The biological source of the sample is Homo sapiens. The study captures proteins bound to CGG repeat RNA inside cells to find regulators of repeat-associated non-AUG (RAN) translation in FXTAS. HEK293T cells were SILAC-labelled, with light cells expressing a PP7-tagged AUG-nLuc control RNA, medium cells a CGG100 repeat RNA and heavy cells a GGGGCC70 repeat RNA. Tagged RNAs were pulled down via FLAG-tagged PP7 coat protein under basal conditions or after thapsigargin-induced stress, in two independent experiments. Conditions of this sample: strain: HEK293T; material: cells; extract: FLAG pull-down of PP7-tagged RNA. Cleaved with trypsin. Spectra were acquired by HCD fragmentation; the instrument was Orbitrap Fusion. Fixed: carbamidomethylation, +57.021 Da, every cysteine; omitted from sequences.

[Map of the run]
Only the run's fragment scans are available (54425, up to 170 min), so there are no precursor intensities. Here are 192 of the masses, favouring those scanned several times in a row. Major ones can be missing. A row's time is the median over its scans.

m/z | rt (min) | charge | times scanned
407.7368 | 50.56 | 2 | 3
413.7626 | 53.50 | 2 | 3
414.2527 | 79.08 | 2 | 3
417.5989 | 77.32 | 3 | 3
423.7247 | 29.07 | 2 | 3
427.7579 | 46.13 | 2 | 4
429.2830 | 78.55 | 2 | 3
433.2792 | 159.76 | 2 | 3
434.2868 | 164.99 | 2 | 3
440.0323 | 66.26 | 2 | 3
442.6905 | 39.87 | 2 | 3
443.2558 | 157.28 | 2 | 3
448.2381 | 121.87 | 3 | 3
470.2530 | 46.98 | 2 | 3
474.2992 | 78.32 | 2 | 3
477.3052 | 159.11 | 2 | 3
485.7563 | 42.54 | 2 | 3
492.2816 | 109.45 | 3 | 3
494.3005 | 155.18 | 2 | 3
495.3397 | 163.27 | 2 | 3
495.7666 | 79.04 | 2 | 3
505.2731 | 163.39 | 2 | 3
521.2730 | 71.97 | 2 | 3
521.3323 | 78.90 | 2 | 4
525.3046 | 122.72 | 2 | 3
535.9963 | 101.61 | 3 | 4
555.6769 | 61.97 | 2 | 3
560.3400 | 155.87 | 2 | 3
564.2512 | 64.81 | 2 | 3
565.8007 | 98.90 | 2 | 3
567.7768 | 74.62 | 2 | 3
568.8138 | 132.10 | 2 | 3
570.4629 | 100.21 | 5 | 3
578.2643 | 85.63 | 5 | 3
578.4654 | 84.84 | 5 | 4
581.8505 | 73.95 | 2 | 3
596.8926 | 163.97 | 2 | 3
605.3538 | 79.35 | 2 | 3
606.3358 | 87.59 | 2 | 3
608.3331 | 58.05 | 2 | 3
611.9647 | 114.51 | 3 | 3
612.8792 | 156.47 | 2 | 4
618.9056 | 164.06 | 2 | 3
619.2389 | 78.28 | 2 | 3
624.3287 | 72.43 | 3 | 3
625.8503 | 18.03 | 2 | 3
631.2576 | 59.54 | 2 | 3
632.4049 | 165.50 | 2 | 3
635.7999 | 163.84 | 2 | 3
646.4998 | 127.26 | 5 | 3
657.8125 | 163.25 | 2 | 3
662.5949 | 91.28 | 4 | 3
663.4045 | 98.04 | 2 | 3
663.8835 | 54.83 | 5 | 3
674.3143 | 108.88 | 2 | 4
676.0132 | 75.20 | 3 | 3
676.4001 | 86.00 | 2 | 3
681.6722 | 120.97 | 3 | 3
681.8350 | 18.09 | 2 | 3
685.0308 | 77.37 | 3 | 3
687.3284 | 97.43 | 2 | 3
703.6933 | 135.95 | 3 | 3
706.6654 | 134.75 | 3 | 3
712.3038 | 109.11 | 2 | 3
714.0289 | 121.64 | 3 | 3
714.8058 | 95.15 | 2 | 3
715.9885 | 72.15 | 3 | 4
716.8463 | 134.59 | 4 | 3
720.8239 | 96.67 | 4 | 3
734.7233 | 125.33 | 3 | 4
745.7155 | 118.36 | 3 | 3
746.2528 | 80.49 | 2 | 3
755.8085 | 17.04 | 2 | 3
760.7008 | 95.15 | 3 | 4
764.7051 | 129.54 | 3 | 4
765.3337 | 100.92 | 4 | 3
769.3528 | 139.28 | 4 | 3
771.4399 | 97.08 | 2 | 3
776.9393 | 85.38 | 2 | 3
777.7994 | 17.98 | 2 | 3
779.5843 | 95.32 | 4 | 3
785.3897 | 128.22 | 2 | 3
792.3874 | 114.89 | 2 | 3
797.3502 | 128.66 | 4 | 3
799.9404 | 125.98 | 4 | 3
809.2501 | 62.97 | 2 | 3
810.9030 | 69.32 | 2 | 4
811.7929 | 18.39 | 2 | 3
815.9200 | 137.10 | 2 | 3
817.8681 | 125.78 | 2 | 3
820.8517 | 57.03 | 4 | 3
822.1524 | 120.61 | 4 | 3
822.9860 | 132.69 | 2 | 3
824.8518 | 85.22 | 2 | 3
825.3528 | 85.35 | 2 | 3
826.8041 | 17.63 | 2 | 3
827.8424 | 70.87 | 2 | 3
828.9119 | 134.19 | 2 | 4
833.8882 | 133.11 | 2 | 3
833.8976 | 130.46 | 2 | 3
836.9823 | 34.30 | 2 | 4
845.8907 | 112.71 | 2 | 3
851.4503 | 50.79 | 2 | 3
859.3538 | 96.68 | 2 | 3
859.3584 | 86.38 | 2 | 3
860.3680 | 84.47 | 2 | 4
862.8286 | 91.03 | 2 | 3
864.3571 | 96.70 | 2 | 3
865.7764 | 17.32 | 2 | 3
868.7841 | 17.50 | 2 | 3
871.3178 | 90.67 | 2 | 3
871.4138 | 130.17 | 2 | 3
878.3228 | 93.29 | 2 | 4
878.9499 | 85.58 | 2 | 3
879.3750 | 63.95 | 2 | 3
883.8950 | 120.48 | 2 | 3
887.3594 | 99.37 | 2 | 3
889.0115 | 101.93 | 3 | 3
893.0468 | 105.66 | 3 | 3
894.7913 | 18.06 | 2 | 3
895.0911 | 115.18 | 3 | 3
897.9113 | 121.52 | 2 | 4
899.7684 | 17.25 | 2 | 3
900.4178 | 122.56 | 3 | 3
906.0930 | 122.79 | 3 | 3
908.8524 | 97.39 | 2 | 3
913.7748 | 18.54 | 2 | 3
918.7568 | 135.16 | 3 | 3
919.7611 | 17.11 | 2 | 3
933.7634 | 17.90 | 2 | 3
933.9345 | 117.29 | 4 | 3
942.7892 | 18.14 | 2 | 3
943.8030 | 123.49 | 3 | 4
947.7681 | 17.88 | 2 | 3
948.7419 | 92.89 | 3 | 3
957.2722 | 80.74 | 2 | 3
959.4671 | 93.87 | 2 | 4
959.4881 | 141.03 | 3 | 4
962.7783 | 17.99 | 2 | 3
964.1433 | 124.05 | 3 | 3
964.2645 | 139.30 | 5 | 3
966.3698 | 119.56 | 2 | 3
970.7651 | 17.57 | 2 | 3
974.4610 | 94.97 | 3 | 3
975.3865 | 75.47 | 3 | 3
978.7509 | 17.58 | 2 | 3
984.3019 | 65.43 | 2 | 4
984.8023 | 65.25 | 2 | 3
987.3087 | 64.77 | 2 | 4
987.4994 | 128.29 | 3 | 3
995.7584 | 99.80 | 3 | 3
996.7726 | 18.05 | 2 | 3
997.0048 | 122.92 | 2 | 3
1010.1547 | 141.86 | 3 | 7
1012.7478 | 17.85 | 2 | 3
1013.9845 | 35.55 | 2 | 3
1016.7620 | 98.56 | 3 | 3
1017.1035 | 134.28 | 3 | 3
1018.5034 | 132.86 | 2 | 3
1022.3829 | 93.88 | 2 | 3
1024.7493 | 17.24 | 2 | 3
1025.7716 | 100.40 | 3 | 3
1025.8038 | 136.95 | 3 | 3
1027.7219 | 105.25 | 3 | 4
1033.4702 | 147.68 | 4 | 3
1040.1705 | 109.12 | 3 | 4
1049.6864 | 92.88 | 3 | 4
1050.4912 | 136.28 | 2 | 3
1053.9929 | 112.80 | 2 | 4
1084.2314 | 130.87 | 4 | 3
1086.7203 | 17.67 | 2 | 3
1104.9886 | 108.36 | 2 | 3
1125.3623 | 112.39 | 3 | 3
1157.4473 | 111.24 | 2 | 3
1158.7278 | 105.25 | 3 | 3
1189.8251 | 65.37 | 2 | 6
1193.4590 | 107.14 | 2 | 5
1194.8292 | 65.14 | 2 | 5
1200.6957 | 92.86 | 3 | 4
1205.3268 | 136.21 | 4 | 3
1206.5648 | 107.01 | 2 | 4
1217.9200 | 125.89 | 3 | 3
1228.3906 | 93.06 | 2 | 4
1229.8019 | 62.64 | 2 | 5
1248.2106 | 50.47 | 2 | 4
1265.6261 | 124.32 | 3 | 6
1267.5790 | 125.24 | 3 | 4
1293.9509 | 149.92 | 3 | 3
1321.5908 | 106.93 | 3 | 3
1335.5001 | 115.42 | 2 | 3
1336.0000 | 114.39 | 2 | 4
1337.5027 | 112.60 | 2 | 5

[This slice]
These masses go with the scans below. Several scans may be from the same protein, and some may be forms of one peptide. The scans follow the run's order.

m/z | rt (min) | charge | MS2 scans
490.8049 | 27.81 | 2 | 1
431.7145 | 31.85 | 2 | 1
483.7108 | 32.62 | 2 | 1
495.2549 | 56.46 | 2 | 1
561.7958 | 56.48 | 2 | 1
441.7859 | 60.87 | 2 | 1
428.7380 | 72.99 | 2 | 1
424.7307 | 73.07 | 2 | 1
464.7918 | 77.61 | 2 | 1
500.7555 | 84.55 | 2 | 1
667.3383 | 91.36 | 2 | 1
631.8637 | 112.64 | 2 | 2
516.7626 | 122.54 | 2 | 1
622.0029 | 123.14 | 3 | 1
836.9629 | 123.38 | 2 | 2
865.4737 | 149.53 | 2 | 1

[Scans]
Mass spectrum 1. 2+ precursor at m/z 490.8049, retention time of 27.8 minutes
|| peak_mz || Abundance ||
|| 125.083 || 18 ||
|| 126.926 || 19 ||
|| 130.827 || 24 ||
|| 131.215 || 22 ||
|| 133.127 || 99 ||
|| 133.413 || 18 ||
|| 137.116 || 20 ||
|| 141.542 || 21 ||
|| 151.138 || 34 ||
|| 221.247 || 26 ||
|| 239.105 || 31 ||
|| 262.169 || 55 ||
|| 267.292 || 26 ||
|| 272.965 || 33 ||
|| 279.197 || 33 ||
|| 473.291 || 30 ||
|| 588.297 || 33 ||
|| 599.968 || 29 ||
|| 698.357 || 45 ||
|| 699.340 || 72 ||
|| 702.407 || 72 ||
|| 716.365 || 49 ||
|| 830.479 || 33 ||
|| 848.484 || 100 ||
Ions assigned: y1 at 151.138; y2 at 279.197; y5 at 588.297; y6 at 716.365; y7 at 848.484; b6 at 702.407; b7 at 830.479; y1-H2O at 133.127; y2-NH3 at 262.169; y6-H2O at 698.357; y6-NH3 at 699.340
ID: K(+4)K(+4)QGHDQK(+4) (confidence 99%)
Protein: Zinc finger protein 706 (ZNF706, Q9Y5V0)

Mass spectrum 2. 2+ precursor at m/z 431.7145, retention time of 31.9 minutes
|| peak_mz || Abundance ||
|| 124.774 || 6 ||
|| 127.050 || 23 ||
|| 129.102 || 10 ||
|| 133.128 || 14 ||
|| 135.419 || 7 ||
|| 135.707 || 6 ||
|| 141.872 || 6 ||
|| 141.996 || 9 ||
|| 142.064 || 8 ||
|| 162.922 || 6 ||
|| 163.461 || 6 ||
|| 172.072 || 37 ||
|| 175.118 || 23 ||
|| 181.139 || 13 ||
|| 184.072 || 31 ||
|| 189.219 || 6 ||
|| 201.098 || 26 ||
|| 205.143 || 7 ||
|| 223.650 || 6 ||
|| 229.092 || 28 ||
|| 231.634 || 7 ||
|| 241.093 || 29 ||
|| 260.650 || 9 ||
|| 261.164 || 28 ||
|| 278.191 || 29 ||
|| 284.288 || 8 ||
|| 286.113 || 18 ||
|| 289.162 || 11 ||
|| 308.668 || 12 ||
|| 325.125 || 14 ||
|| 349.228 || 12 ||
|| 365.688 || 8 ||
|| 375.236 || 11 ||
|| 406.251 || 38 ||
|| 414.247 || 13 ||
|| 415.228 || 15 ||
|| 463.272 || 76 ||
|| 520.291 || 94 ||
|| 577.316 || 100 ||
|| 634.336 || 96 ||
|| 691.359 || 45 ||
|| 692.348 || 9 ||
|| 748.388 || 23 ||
Ions assigned: y1 at 181.139; y2 at 278.191; y3 at 349.228; y4 at 406.251; y5 at 463.272; y6 at 520.291; y6^2+ at 260.650; y7 at 577.316; y7^2+ at 289.162; y8 at 634.336; y9 at 691.359; y10 at 748.388; b3 at 172.072; b4 at 229.092; b5 at 286.113; y2-NH3 at 261.164; b6-H2O at 325.125; a4 at 201.098
ID: GGGGGGGGGAPR(+6) (confidence 99%)
Protein: Serine/arginine-rich splicing factor 1 (SRSF1, Q07955)

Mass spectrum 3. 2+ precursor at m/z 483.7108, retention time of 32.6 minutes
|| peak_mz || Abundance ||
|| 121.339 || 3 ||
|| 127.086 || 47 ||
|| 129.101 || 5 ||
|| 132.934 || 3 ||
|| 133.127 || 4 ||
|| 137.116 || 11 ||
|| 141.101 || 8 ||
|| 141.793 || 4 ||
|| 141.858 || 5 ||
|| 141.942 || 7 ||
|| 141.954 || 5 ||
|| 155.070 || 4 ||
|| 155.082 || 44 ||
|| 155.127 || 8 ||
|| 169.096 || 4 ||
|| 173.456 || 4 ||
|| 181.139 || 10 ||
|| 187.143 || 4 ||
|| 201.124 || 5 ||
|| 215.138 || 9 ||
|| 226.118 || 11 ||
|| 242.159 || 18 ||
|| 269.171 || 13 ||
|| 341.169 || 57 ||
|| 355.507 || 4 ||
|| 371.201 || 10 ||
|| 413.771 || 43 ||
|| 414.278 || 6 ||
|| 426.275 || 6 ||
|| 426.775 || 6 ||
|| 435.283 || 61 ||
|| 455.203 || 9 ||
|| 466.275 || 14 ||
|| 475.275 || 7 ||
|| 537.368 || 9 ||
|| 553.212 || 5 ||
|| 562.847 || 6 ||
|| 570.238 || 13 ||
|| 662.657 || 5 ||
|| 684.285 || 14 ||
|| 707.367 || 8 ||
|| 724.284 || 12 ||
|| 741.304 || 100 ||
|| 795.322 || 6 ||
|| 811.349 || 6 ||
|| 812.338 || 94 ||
Ions assigned: y1 at 181.139; y2 at 341.169; y4 at 570.238; y5 at 684.285; y6 at 741.304; y7 at 812.338; y8^2+ at 455.203; b2 at 155.082; b3 at 226.118; y4-NH3 at 553.212; y6-NH3 at 724.284; y7-NH3 at 795.322; a2 at 127.086; internal-PA-CO at 141.101; internal-PA at 169.096
ID: GPAGNNDCR(+6) (confidence 99%)
Protein: Serine/arginine-rich splicing factor 1 (SRSF1, Q07955)

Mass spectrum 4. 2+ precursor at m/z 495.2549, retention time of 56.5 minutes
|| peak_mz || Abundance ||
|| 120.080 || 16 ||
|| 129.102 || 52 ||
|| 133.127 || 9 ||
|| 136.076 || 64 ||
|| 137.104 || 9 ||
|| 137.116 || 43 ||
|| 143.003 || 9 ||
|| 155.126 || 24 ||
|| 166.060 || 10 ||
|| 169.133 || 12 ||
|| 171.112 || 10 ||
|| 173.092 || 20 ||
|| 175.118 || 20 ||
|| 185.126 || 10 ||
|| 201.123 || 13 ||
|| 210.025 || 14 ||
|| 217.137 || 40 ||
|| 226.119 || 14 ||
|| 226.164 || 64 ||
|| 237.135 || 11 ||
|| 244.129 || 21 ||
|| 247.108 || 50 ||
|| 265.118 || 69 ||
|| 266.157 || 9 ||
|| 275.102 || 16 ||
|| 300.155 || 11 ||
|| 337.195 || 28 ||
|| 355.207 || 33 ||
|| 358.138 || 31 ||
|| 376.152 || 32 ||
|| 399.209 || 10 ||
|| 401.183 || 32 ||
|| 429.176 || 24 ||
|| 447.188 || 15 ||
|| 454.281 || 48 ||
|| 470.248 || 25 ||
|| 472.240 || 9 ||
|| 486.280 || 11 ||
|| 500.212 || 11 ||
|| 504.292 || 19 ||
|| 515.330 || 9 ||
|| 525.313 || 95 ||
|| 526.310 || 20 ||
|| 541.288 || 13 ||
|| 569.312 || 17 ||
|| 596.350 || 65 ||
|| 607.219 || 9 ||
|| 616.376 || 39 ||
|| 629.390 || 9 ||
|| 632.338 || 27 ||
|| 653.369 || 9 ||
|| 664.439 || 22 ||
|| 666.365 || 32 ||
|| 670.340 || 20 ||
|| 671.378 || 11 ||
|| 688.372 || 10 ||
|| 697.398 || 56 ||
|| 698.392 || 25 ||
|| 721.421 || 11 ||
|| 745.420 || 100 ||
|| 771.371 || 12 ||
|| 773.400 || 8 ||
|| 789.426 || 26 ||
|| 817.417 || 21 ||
Ions assigned: y1 at 155.126; y2 at 226.164; y3 at 355.207; y4 at 454.281; y5 at 525.313; y6 at 596.350; y7 at 697.398; y1-H2O at 137.116; y3-H2O at 337.195; b2-H2O at 275.102; b3-H2O at 376.152; b4-H2O at 447.188; a2 at 265.118; internal-TAA-H2O at 226.119; internal-TAA at 244.129; internal-AVE at 300.155; immonium Y at 136.076
ID: EYTAAVEAK(+8) (confidence 99%)
Protein: Prohibitin-2 (PHB2, Q99623)

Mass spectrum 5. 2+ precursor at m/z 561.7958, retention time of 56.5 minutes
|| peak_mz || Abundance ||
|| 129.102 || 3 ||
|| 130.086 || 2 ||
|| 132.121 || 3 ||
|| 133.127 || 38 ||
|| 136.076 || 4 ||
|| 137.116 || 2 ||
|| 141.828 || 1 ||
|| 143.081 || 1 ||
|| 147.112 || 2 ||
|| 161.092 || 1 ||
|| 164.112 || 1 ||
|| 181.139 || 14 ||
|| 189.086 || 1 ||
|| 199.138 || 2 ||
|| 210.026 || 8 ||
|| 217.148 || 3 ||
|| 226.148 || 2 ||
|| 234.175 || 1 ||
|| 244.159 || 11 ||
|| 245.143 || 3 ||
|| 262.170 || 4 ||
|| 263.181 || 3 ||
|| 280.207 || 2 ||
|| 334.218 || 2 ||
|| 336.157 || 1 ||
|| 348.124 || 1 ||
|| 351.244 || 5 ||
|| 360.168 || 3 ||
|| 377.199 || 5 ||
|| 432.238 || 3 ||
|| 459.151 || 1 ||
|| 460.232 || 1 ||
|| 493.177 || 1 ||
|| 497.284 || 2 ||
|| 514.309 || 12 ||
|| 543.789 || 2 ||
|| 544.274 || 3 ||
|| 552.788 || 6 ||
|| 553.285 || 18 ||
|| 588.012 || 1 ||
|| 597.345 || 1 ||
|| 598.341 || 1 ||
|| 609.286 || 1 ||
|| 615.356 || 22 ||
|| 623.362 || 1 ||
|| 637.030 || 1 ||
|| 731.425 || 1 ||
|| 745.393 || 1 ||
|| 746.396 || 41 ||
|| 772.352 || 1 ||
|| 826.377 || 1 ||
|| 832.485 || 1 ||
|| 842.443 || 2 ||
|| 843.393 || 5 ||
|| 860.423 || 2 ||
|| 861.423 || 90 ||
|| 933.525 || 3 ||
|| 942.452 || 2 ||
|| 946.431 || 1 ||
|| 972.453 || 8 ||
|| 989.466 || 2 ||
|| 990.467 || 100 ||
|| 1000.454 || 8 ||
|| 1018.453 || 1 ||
Ions assigned: y1 at 181.139; y2 at 280.207; y3 at 351.244; y4 at 514.309; y5 at 615.356; y6 at 746.396; y7 at 861.423; y8 at 990.467; b2 at 262.170; b3 at 377.199; b5 at 609.286; b6 at 772.352; b7 at 843.393; b8 at 942.452; y1-NH3 at 164.112; y2-NH3 at 263.181; y3-NH3 at 334.218; y4-NH3 at 497.284; y5-H2O at 597.345; y8-H2O at 972.453; b2-H2O at 244.159; b2-NH3 at 245.143; b3-NH3 at 360.168; a2 at 234.175; precursor-H2O^2+ at 552.788; precursor-NH3^2+ at 553.285; internal-TYA at 336.157; internal-DMT at 348.124; immonium Y at 136.076
ID: K(+4)EDMTYAVR(+6) (confidence 99%)
Protein: Serine/arginine-rich splicing factor 1 (SRSF1, Q07955)

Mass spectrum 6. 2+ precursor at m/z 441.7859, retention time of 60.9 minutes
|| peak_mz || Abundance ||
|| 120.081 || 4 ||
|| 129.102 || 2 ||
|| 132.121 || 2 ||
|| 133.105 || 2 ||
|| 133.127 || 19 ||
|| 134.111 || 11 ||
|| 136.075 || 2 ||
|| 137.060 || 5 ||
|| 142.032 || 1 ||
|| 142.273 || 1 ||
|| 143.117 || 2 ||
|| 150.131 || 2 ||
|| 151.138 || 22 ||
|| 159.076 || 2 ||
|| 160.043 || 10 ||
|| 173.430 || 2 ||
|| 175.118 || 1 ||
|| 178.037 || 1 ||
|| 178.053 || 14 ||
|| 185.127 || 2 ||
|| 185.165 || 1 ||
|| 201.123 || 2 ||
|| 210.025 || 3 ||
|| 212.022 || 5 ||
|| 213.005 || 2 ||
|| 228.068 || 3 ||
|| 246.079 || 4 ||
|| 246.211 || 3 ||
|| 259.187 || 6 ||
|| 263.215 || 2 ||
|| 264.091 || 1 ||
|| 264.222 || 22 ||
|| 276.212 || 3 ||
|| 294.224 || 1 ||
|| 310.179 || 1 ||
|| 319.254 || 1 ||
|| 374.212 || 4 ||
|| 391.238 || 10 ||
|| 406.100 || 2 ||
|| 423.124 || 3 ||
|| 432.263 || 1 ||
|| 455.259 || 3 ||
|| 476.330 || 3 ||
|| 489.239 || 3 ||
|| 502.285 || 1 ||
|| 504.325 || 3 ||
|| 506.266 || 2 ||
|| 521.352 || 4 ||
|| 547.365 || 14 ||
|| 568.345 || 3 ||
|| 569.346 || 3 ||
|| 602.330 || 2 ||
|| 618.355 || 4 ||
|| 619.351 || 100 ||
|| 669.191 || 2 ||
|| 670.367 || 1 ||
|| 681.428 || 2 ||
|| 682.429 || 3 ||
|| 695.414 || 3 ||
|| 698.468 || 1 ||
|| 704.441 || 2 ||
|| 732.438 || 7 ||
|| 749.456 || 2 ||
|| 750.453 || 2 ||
Ions assigned: y1 at 151.138; y2 at 264.222; b2 at 276.212; b3 at 391.238; b4 at 504.325; b5 at 619.351; b5^2+ at 310.179; b6 at 732.438; y1-H2O at 133.127; y1-NH3 at 134.111; y2-H2O at 246.211; b2-NH3 at 259.187; b3-NH3 at 374.212; b5-NH3 at 602.330; a4 at 476.330; a6 at 704.441; internal-R(+6)DID at 506.266
ID: IR(+6)DIDLK(+4) (confidence 99%)
Protein: Serine/arginine-rich splicing factor 1 (SRSF1, Q07955) (or a close relative)

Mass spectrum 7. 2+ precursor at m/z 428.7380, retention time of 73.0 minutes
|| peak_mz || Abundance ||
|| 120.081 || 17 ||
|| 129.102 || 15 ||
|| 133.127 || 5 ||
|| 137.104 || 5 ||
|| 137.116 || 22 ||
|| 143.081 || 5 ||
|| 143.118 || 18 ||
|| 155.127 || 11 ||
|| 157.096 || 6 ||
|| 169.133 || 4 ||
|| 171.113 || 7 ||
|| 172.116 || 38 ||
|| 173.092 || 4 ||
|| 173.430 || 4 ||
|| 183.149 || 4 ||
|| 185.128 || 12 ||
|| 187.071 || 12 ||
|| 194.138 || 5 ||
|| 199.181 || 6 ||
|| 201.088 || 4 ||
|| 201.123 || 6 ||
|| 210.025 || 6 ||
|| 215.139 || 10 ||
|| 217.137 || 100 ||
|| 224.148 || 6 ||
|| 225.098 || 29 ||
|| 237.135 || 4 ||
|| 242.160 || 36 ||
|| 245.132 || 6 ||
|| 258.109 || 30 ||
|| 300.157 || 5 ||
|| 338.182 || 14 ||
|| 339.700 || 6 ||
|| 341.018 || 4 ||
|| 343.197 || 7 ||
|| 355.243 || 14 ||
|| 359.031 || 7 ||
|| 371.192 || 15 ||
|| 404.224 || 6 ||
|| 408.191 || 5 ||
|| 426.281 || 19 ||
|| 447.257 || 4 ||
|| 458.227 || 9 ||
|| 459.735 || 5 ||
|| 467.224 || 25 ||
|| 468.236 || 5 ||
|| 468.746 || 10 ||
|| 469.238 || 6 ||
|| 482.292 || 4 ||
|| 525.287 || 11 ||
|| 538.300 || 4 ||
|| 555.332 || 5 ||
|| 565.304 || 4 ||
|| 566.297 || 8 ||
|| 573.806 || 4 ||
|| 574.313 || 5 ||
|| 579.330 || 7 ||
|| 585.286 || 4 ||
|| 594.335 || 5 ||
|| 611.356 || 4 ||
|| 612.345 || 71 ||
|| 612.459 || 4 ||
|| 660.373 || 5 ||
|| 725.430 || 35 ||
Ions assigned: y1 at 155.127; y2 at 242.160; y3 at 355.243; y4 at 426.281; y6 at 612.345; y7 at 725.430; b2 at 245.132; y1-H2O at 137.116; y2-H2O at 224.148; y5-NH3 at 538.300; y6-H2O at 594.335; a2 at 217.137; internal-GEA at 258.109; internal-LGE at 300.157; internal-LGEA at 371.192
ID: MLGEALSK(+8) (confidence 99%)
Protein: Prohibitin-2 (PHB2, Q99623)

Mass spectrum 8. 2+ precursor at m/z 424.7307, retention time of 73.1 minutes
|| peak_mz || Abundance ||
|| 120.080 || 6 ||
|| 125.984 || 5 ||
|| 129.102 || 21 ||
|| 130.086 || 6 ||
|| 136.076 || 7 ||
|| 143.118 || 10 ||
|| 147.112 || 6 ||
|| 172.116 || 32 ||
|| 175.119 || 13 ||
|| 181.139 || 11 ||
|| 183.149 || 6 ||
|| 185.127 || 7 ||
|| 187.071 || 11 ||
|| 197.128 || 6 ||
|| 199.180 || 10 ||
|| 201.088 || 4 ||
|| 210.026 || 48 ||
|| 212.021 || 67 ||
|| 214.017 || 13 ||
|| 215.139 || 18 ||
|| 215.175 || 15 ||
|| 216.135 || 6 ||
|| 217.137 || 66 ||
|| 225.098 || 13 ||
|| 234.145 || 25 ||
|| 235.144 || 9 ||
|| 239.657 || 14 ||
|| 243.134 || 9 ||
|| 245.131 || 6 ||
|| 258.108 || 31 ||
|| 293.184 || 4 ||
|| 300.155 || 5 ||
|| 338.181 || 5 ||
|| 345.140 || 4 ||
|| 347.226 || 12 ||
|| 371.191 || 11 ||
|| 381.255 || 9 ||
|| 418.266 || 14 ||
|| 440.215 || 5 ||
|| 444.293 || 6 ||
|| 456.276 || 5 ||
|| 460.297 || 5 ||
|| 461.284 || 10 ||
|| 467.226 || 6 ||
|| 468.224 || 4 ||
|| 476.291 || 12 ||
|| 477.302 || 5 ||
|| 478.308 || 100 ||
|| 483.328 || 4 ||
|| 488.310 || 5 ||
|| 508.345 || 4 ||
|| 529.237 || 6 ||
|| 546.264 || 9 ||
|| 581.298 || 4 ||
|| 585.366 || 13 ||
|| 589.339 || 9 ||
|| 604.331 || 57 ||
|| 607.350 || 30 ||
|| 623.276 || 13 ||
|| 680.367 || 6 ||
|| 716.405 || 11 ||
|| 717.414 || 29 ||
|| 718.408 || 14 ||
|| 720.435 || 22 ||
Against scan 7, this peptide measures about 8.01 Da lighter. Recurring here: that scan's b2. Shifted by that mass: scan 7's y1 to 147.112, y2 to 234.145, y3 to 347.226, y4 to 418.266, y6 to 604.331.
Ions assigned: y1 at 147.112; y2 at 234.145; y3 at 347.226; y4 at 418.266; y6 at 604.331; y7 at 717.414; b2 at 245.131; y1-H2O at 129.102; y1-NH3 at 130.086; y2-H2O at 216.135; a2 at 217.137; internal-GEA at 258.108; internal-LGE at 300.155; internal-LGEA at 371.191
ID: MLGEALSK (confidence 99%)
Protein: Prohibitin-2 (PHB2, Q99623)

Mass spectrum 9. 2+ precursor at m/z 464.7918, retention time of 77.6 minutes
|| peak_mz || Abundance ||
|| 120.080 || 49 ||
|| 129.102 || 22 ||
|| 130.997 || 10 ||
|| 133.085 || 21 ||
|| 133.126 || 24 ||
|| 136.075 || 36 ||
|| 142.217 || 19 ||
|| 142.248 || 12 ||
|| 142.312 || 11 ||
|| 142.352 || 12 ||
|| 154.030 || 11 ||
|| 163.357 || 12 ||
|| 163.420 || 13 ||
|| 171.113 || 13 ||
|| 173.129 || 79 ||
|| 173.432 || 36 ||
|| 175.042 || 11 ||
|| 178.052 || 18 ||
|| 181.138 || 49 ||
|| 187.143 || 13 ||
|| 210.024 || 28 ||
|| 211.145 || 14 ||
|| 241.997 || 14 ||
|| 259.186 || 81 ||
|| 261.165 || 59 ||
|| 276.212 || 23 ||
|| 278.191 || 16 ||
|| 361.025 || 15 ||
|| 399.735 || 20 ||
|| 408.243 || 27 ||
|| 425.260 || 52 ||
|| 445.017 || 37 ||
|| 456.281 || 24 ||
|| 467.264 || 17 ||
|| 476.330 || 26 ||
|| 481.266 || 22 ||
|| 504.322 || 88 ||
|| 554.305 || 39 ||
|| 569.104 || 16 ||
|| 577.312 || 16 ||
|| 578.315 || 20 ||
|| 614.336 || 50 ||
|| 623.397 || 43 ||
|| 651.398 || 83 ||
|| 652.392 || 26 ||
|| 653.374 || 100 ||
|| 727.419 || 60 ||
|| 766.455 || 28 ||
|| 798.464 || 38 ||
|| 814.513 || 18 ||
Ions assigned: y1 at 181.138; y2 at 278.191; y3 at 425.260; y4 at 554.305; y5 at 653.374; y6^2+ at 408.243; b2 at 276.212; b4 at 504.322; b5 at 651.398; y2-NH3 at 261.165; y6-NH3 at 798.464; y6-NH3^2+ at 399.735; b2-NH3 at 259.186; a4 at 476.330; a5 at 623.397; precursor-NH3^2+ at 456.281; immonium F at 120.080
ID: LR(+6)VEFPR(+6) (confidence 99%)
Protein: Serine/arginine-rich splicing factor 1 (SRSF1, Q07955) (or a close relative)

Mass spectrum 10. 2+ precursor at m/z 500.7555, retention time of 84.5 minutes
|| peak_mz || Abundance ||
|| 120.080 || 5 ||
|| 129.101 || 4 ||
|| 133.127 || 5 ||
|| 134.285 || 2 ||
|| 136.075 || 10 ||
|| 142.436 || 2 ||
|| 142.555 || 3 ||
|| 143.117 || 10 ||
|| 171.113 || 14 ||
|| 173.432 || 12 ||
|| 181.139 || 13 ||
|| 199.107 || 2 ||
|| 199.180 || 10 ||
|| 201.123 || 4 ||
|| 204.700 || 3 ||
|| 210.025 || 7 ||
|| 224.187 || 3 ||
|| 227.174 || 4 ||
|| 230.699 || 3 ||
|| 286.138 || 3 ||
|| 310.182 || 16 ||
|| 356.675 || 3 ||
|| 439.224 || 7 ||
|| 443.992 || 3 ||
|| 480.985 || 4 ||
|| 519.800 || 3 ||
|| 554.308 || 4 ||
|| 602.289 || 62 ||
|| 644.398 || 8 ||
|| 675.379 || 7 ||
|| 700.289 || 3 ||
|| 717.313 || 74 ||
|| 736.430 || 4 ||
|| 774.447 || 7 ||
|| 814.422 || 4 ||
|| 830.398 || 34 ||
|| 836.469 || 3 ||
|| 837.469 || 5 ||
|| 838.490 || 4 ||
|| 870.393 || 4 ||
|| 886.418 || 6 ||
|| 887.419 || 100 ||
Ions assigned: y1 at 181.139; y2 at 310.182; y3 at 439.224; y4 at 602.289; y5 at 717.313; y6 at 830.398; y7 at 887.419; b2 at 171.113; y5-NH3 at 700.289; y7-NH3 at 870.393; a2 at 143.117; internal-GLD at 286.138; immonium Y at 136.075
ID: LGLDYEER(+6) (confidence 99%)
Protein: Prohibitin-2 (PHB2, Q99623)

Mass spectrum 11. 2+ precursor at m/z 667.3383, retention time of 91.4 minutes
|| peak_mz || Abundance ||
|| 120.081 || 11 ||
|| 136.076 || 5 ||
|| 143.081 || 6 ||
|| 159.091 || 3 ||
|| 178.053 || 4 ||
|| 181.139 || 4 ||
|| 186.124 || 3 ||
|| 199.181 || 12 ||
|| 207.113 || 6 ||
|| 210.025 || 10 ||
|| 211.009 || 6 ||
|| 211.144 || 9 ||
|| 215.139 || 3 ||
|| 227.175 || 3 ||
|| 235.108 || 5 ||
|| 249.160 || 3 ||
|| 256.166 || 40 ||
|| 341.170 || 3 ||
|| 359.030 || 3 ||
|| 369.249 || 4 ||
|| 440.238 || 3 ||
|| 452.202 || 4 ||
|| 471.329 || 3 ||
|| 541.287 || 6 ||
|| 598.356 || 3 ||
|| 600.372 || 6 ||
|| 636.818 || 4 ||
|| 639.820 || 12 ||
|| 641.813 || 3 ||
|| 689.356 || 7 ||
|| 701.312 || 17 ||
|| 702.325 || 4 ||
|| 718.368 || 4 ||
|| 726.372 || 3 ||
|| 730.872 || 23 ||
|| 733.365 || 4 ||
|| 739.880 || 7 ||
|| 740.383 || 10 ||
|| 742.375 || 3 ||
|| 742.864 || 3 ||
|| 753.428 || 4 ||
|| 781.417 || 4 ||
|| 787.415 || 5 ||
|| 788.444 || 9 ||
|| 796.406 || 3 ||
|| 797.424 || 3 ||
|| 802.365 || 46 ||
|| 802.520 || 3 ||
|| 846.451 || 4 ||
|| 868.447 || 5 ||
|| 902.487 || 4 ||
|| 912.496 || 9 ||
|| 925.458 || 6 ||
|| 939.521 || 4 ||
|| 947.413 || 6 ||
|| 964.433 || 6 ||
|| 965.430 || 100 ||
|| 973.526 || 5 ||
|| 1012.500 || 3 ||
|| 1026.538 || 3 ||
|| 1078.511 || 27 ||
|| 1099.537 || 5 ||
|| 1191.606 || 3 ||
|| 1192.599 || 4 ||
Ions assigned: y1 at 181.139; y2 at 341.170; y3 at 440.238; y4 at 541.287; y5 at 701.312; y6 at 802.365; y7 at 965.430; y8 at 1078.511; y9 at 1191.606; b2 at 143.081; b3 at 256.166; b4 at 369.249; y7-H2O at 947.413; internal-LI-CO at 199.181; internal-LI at 227.175; immonium Y at 136.076; y9 iso1 at 1192.599
ID: AALIYTCTVCR(+6) (confidence 99%)
Protein: Zinc finger protein 706 (ZNF706, Q9Y5V0)

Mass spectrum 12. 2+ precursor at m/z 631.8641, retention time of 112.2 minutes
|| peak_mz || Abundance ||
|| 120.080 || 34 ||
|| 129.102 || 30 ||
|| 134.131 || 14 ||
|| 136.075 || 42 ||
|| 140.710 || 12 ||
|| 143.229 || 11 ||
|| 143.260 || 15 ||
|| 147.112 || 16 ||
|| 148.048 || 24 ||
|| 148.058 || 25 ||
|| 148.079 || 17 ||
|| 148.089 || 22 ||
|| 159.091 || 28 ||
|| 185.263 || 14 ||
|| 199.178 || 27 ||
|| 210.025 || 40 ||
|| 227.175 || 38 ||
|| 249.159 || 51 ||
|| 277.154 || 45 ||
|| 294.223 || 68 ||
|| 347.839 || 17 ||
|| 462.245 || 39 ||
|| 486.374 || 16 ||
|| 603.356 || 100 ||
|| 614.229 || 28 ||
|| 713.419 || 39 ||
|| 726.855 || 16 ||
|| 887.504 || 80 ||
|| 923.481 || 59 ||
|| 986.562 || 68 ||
Ions assigned: y2 at 294.223; y5 at 603.356; y8 at 887.504; b2 at 277.154; a2 at 249.159; immonium Y at 136.075
ID: IYVGNLPPDIR(+6) (confidence 75%)
Protein: Serine/arginine-rich splicing factor 1 (SRSF1, Q07955), if the peptide is right

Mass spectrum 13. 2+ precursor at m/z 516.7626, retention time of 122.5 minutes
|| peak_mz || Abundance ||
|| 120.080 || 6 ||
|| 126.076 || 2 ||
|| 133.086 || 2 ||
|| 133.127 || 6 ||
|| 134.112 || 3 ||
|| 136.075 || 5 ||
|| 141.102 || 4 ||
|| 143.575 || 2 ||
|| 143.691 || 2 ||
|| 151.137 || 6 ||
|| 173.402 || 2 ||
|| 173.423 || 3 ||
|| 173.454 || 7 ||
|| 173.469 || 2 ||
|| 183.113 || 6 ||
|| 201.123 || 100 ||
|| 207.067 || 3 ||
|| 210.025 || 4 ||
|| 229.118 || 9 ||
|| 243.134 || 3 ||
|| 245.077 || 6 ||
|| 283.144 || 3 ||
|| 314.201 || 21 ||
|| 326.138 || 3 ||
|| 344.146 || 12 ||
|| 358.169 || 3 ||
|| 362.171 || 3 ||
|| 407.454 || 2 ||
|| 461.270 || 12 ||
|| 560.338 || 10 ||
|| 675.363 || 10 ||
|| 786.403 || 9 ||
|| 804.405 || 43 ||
Ions assigned: y1 at 151.137; y2 at 314.201; y3 at 461.270; y4 at 560.338; y5 at 675.363; y6 at 804.405; b2 at 229.118; y1-H2O at 133.127; y1-NH3 at 134.112; y6-H2O at 786.403; a2 at 201.123; internal-IE at 243.134; internal-ED at 245.077; internal-EDV at 344.146; internal-DVF at 362.171; immonium F at 120.080; immonium Y at 136.075
ID: DIEDVFYK(+4) (confidence 99%)
Protein: Serine/arginine-rich splicing factor 1 (SRSF1, Q07955)

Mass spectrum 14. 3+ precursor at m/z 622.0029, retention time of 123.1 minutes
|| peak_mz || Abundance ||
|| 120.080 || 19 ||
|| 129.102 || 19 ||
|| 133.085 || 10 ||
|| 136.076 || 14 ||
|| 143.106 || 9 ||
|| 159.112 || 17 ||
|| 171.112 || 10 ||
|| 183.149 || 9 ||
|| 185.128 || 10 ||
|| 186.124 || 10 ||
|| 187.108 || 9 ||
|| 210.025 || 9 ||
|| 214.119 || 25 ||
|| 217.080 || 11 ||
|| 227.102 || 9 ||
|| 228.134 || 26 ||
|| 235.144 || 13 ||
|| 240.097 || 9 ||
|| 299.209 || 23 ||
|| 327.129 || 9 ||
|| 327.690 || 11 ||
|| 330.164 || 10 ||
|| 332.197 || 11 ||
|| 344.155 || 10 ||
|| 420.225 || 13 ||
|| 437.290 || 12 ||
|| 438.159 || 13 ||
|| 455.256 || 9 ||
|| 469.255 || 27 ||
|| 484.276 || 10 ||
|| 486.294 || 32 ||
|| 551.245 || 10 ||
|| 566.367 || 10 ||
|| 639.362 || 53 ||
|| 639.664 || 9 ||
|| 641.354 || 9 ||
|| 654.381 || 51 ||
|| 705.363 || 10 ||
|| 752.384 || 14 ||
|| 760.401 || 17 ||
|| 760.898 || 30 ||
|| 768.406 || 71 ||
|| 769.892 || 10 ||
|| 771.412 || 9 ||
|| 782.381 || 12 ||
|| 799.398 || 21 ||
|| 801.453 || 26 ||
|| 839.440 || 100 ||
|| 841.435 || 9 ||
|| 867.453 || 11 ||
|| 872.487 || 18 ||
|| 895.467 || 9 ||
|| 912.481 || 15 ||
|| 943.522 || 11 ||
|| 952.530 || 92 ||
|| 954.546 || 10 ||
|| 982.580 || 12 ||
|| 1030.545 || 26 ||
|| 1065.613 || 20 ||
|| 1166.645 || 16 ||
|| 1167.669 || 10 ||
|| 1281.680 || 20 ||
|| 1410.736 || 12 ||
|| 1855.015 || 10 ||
Ions assigned: y1 at 185.128; y2 at 332.197; y3 at 469.255; y5 at 639.362; y6 at 768.406; y7 at 839.440; y7^2+ at 420.225; y8 at 952.530; y9 at 1065.613; y10 at 1166.645; y11 at 1281.680; y11^2+ at 641.354; y12^2+ at 705.363; b2 at 171.112; b3 at 228.134; b5 at 455.256; b8 at 799.398; b9 at 912.481; y13-H2O^2+ at 760.401; y13-NH3^2+ at 760.898; y16-NH3^2+ at 867.453; b8-NH3 at 782.381; b9-NH3 at 895.467; internal-GGV at 214.119; internal-DT at 217.080; internal-DTI at 330.164; immonium F at 120.080
ID: IGGVQQDTILAEGLHFR(+10) (confidence 99%)
Protein: Prohibitin-2 (PHB2, Q99623)

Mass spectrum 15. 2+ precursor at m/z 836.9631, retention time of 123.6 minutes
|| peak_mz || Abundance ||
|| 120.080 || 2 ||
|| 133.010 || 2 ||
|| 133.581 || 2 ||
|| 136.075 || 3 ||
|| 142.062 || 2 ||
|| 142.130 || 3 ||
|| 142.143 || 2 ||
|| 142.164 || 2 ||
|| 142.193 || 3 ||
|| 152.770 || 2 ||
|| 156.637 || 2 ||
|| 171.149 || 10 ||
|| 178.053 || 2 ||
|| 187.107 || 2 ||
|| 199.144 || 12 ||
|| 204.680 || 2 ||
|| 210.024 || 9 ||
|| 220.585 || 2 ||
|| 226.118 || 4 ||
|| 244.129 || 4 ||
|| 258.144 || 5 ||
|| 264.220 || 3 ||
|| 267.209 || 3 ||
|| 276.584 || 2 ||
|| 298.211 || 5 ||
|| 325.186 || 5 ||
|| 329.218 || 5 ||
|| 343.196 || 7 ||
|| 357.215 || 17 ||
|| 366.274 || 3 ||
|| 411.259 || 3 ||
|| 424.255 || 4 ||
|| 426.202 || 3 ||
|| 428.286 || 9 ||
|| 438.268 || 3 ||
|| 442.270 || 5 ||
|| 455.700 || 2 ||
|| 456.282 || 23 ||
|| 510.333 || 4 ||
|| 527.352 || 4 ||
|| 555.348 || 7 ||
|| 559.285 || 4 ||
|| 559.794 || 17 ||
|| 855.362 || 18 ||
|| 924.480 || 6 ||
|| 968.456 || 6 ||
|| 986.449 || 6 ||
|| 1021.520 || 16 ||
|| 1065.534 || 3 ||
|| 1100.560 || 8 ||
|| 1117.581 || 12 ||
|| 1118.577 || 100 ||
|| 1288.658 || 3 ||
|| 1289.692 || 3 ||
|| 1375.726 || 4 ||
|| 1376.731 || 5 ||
Ions assigned: y2 at 264.220; y8 at 924.480; y9 at 1021.520; y10 at 1118.577; y10^2+ at 559.794; y13 at 1375.726; b2 at 199.144; b3 at 298.211; b5 at 442.270; b6 at 555.348; y10-H2O at 1100.560; b5-H2O at 424.255; a2 at 171.149; a6 at 527.352; internal-VS at 187.107; internal-VSG-H2O at 226.118; internal-VSG at 244.129; internal-SGL at 258.144; internal-VVSG at 343.196; internal-VSGL at 357.215; y13 iso1 at 1376.731
ID: VVVSGLPPSGSWQDLK(+4) (confidence 90%)
Protein: Serine/arginine-rich splicing factor 1 (SRSF1, Q07955)

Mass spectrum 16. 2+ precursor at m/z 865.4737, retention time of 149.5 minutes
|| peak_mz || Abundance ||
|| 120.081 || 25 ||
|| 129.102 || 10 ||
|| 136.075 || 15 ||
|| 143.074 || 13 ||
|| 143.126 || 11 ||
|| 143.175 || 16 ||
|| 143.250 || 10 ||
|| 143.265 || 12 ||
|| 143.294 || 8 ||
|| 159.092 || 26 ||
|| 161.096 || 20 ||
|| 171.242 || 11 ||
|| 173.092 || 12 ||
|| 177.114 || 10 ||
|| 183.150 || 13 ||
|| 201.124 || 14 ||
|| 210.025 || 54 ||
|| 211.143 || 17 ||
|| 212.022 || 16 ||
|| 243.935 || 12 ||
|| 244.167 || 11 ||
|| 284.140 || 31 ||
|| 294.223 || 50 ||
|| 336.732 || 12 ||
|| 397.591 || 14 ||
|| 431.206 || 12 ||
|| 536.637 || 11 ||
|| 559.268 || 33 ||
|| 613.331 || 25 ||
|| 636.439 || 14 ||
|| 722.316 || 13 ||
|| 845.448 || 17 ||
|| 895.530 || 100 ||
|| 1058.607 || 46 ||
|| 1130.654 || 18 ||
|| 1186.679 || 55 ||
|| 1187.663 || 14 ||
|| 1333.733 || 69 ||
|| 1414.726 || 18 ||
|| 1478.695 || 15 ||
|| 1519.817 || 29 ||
Ions assigned: y2 at 294.223; y7 at 895.530; y8 at 1058.607; y9 at 1186.679; y10 at 1333.733; y11 at 1519.817; b2 at 211.143; a2 at 183.150; internal-PW at 284.140; internal-PWFQ at 559.268; immonium F at 120.081; immonium Y at 136.075; immonium W at 159.092
ID: IPWFQYPIIYDIR(+6) (confidence 99%)
Protein: Prohibitin-2 (PHB2, Q99623)

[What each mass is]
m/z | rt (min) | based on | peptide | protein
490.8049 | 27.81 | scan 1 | K(+4)K(+4)QGHDQK(+4) | ZNF706
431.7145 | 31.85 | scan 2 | GGGGGGGGGAPR(+6) | SRSF1
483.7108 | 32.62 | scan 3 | GPAGNNDCR(+6) | SRSF1
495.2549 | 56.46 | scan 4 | EYTAAVEAK(+8) | PHB2
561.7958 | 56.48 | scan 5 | K(+4)EDMTYAVR(+6) | SRSF1
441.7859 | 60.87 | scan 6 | IR(+6)DIDLK(+4) | SRSF1 (or a close relative)
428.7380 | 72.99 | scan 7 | MLGEALSK(+8) | PHB2
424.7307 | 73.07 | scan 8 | MLGEALSK | PHB2
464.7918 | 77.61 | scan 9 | LR(+6)VEFPR(+6) | SRSF1 (or a close relative)
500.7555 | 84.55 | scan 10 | LGLDYEER(+6) | PHB2
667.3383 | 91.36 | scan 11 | AALIYTCTVCR(+6) | ZNF706
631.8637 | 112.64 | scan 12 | IYVGNLPPDIR(+6) (uncertain) | SRSF1, if the peptide is right
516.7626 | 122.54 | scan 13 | DIEDVFYK(+4) | SRSF1
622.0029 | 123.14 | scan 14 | IGGVQQDTILAEGLHFR(+10) | PHB2
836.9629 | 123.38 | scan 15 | VVVSGLPPSGSWQDLK(+4) | SRSF1
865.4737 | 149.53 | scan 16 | IPWFQYPIIYDIR(+6) | PHB2

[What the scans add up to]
- Scans 1 and 11: 2 peptides of Zinc finger protein 706 (ZNF706, Q9Y5V0). These scans cover residues 23-30 and 35-45 of its 76 residues.
- Scans 2, 3, 5, 6, 9, 13 and 15: 7 peptides of Serine/arginine-rich splicing factor 1 (SRSF1, Q07955). These scans cover residues 9-17, 31-38, 42-48, 84-90, 98-109, 123-138 and 165-173 of its 248 residues. 2 of the peptides could also come from a close relative. Scan 12 may belong here too.
- Scans 4, 7, 8, 10, 14 and 16: 5 peptides of Prohibitin-2 (PHB2, Q99623). These scans cover residues 55-84, 124-131, 192-200 and 237-244 of its 299 residues.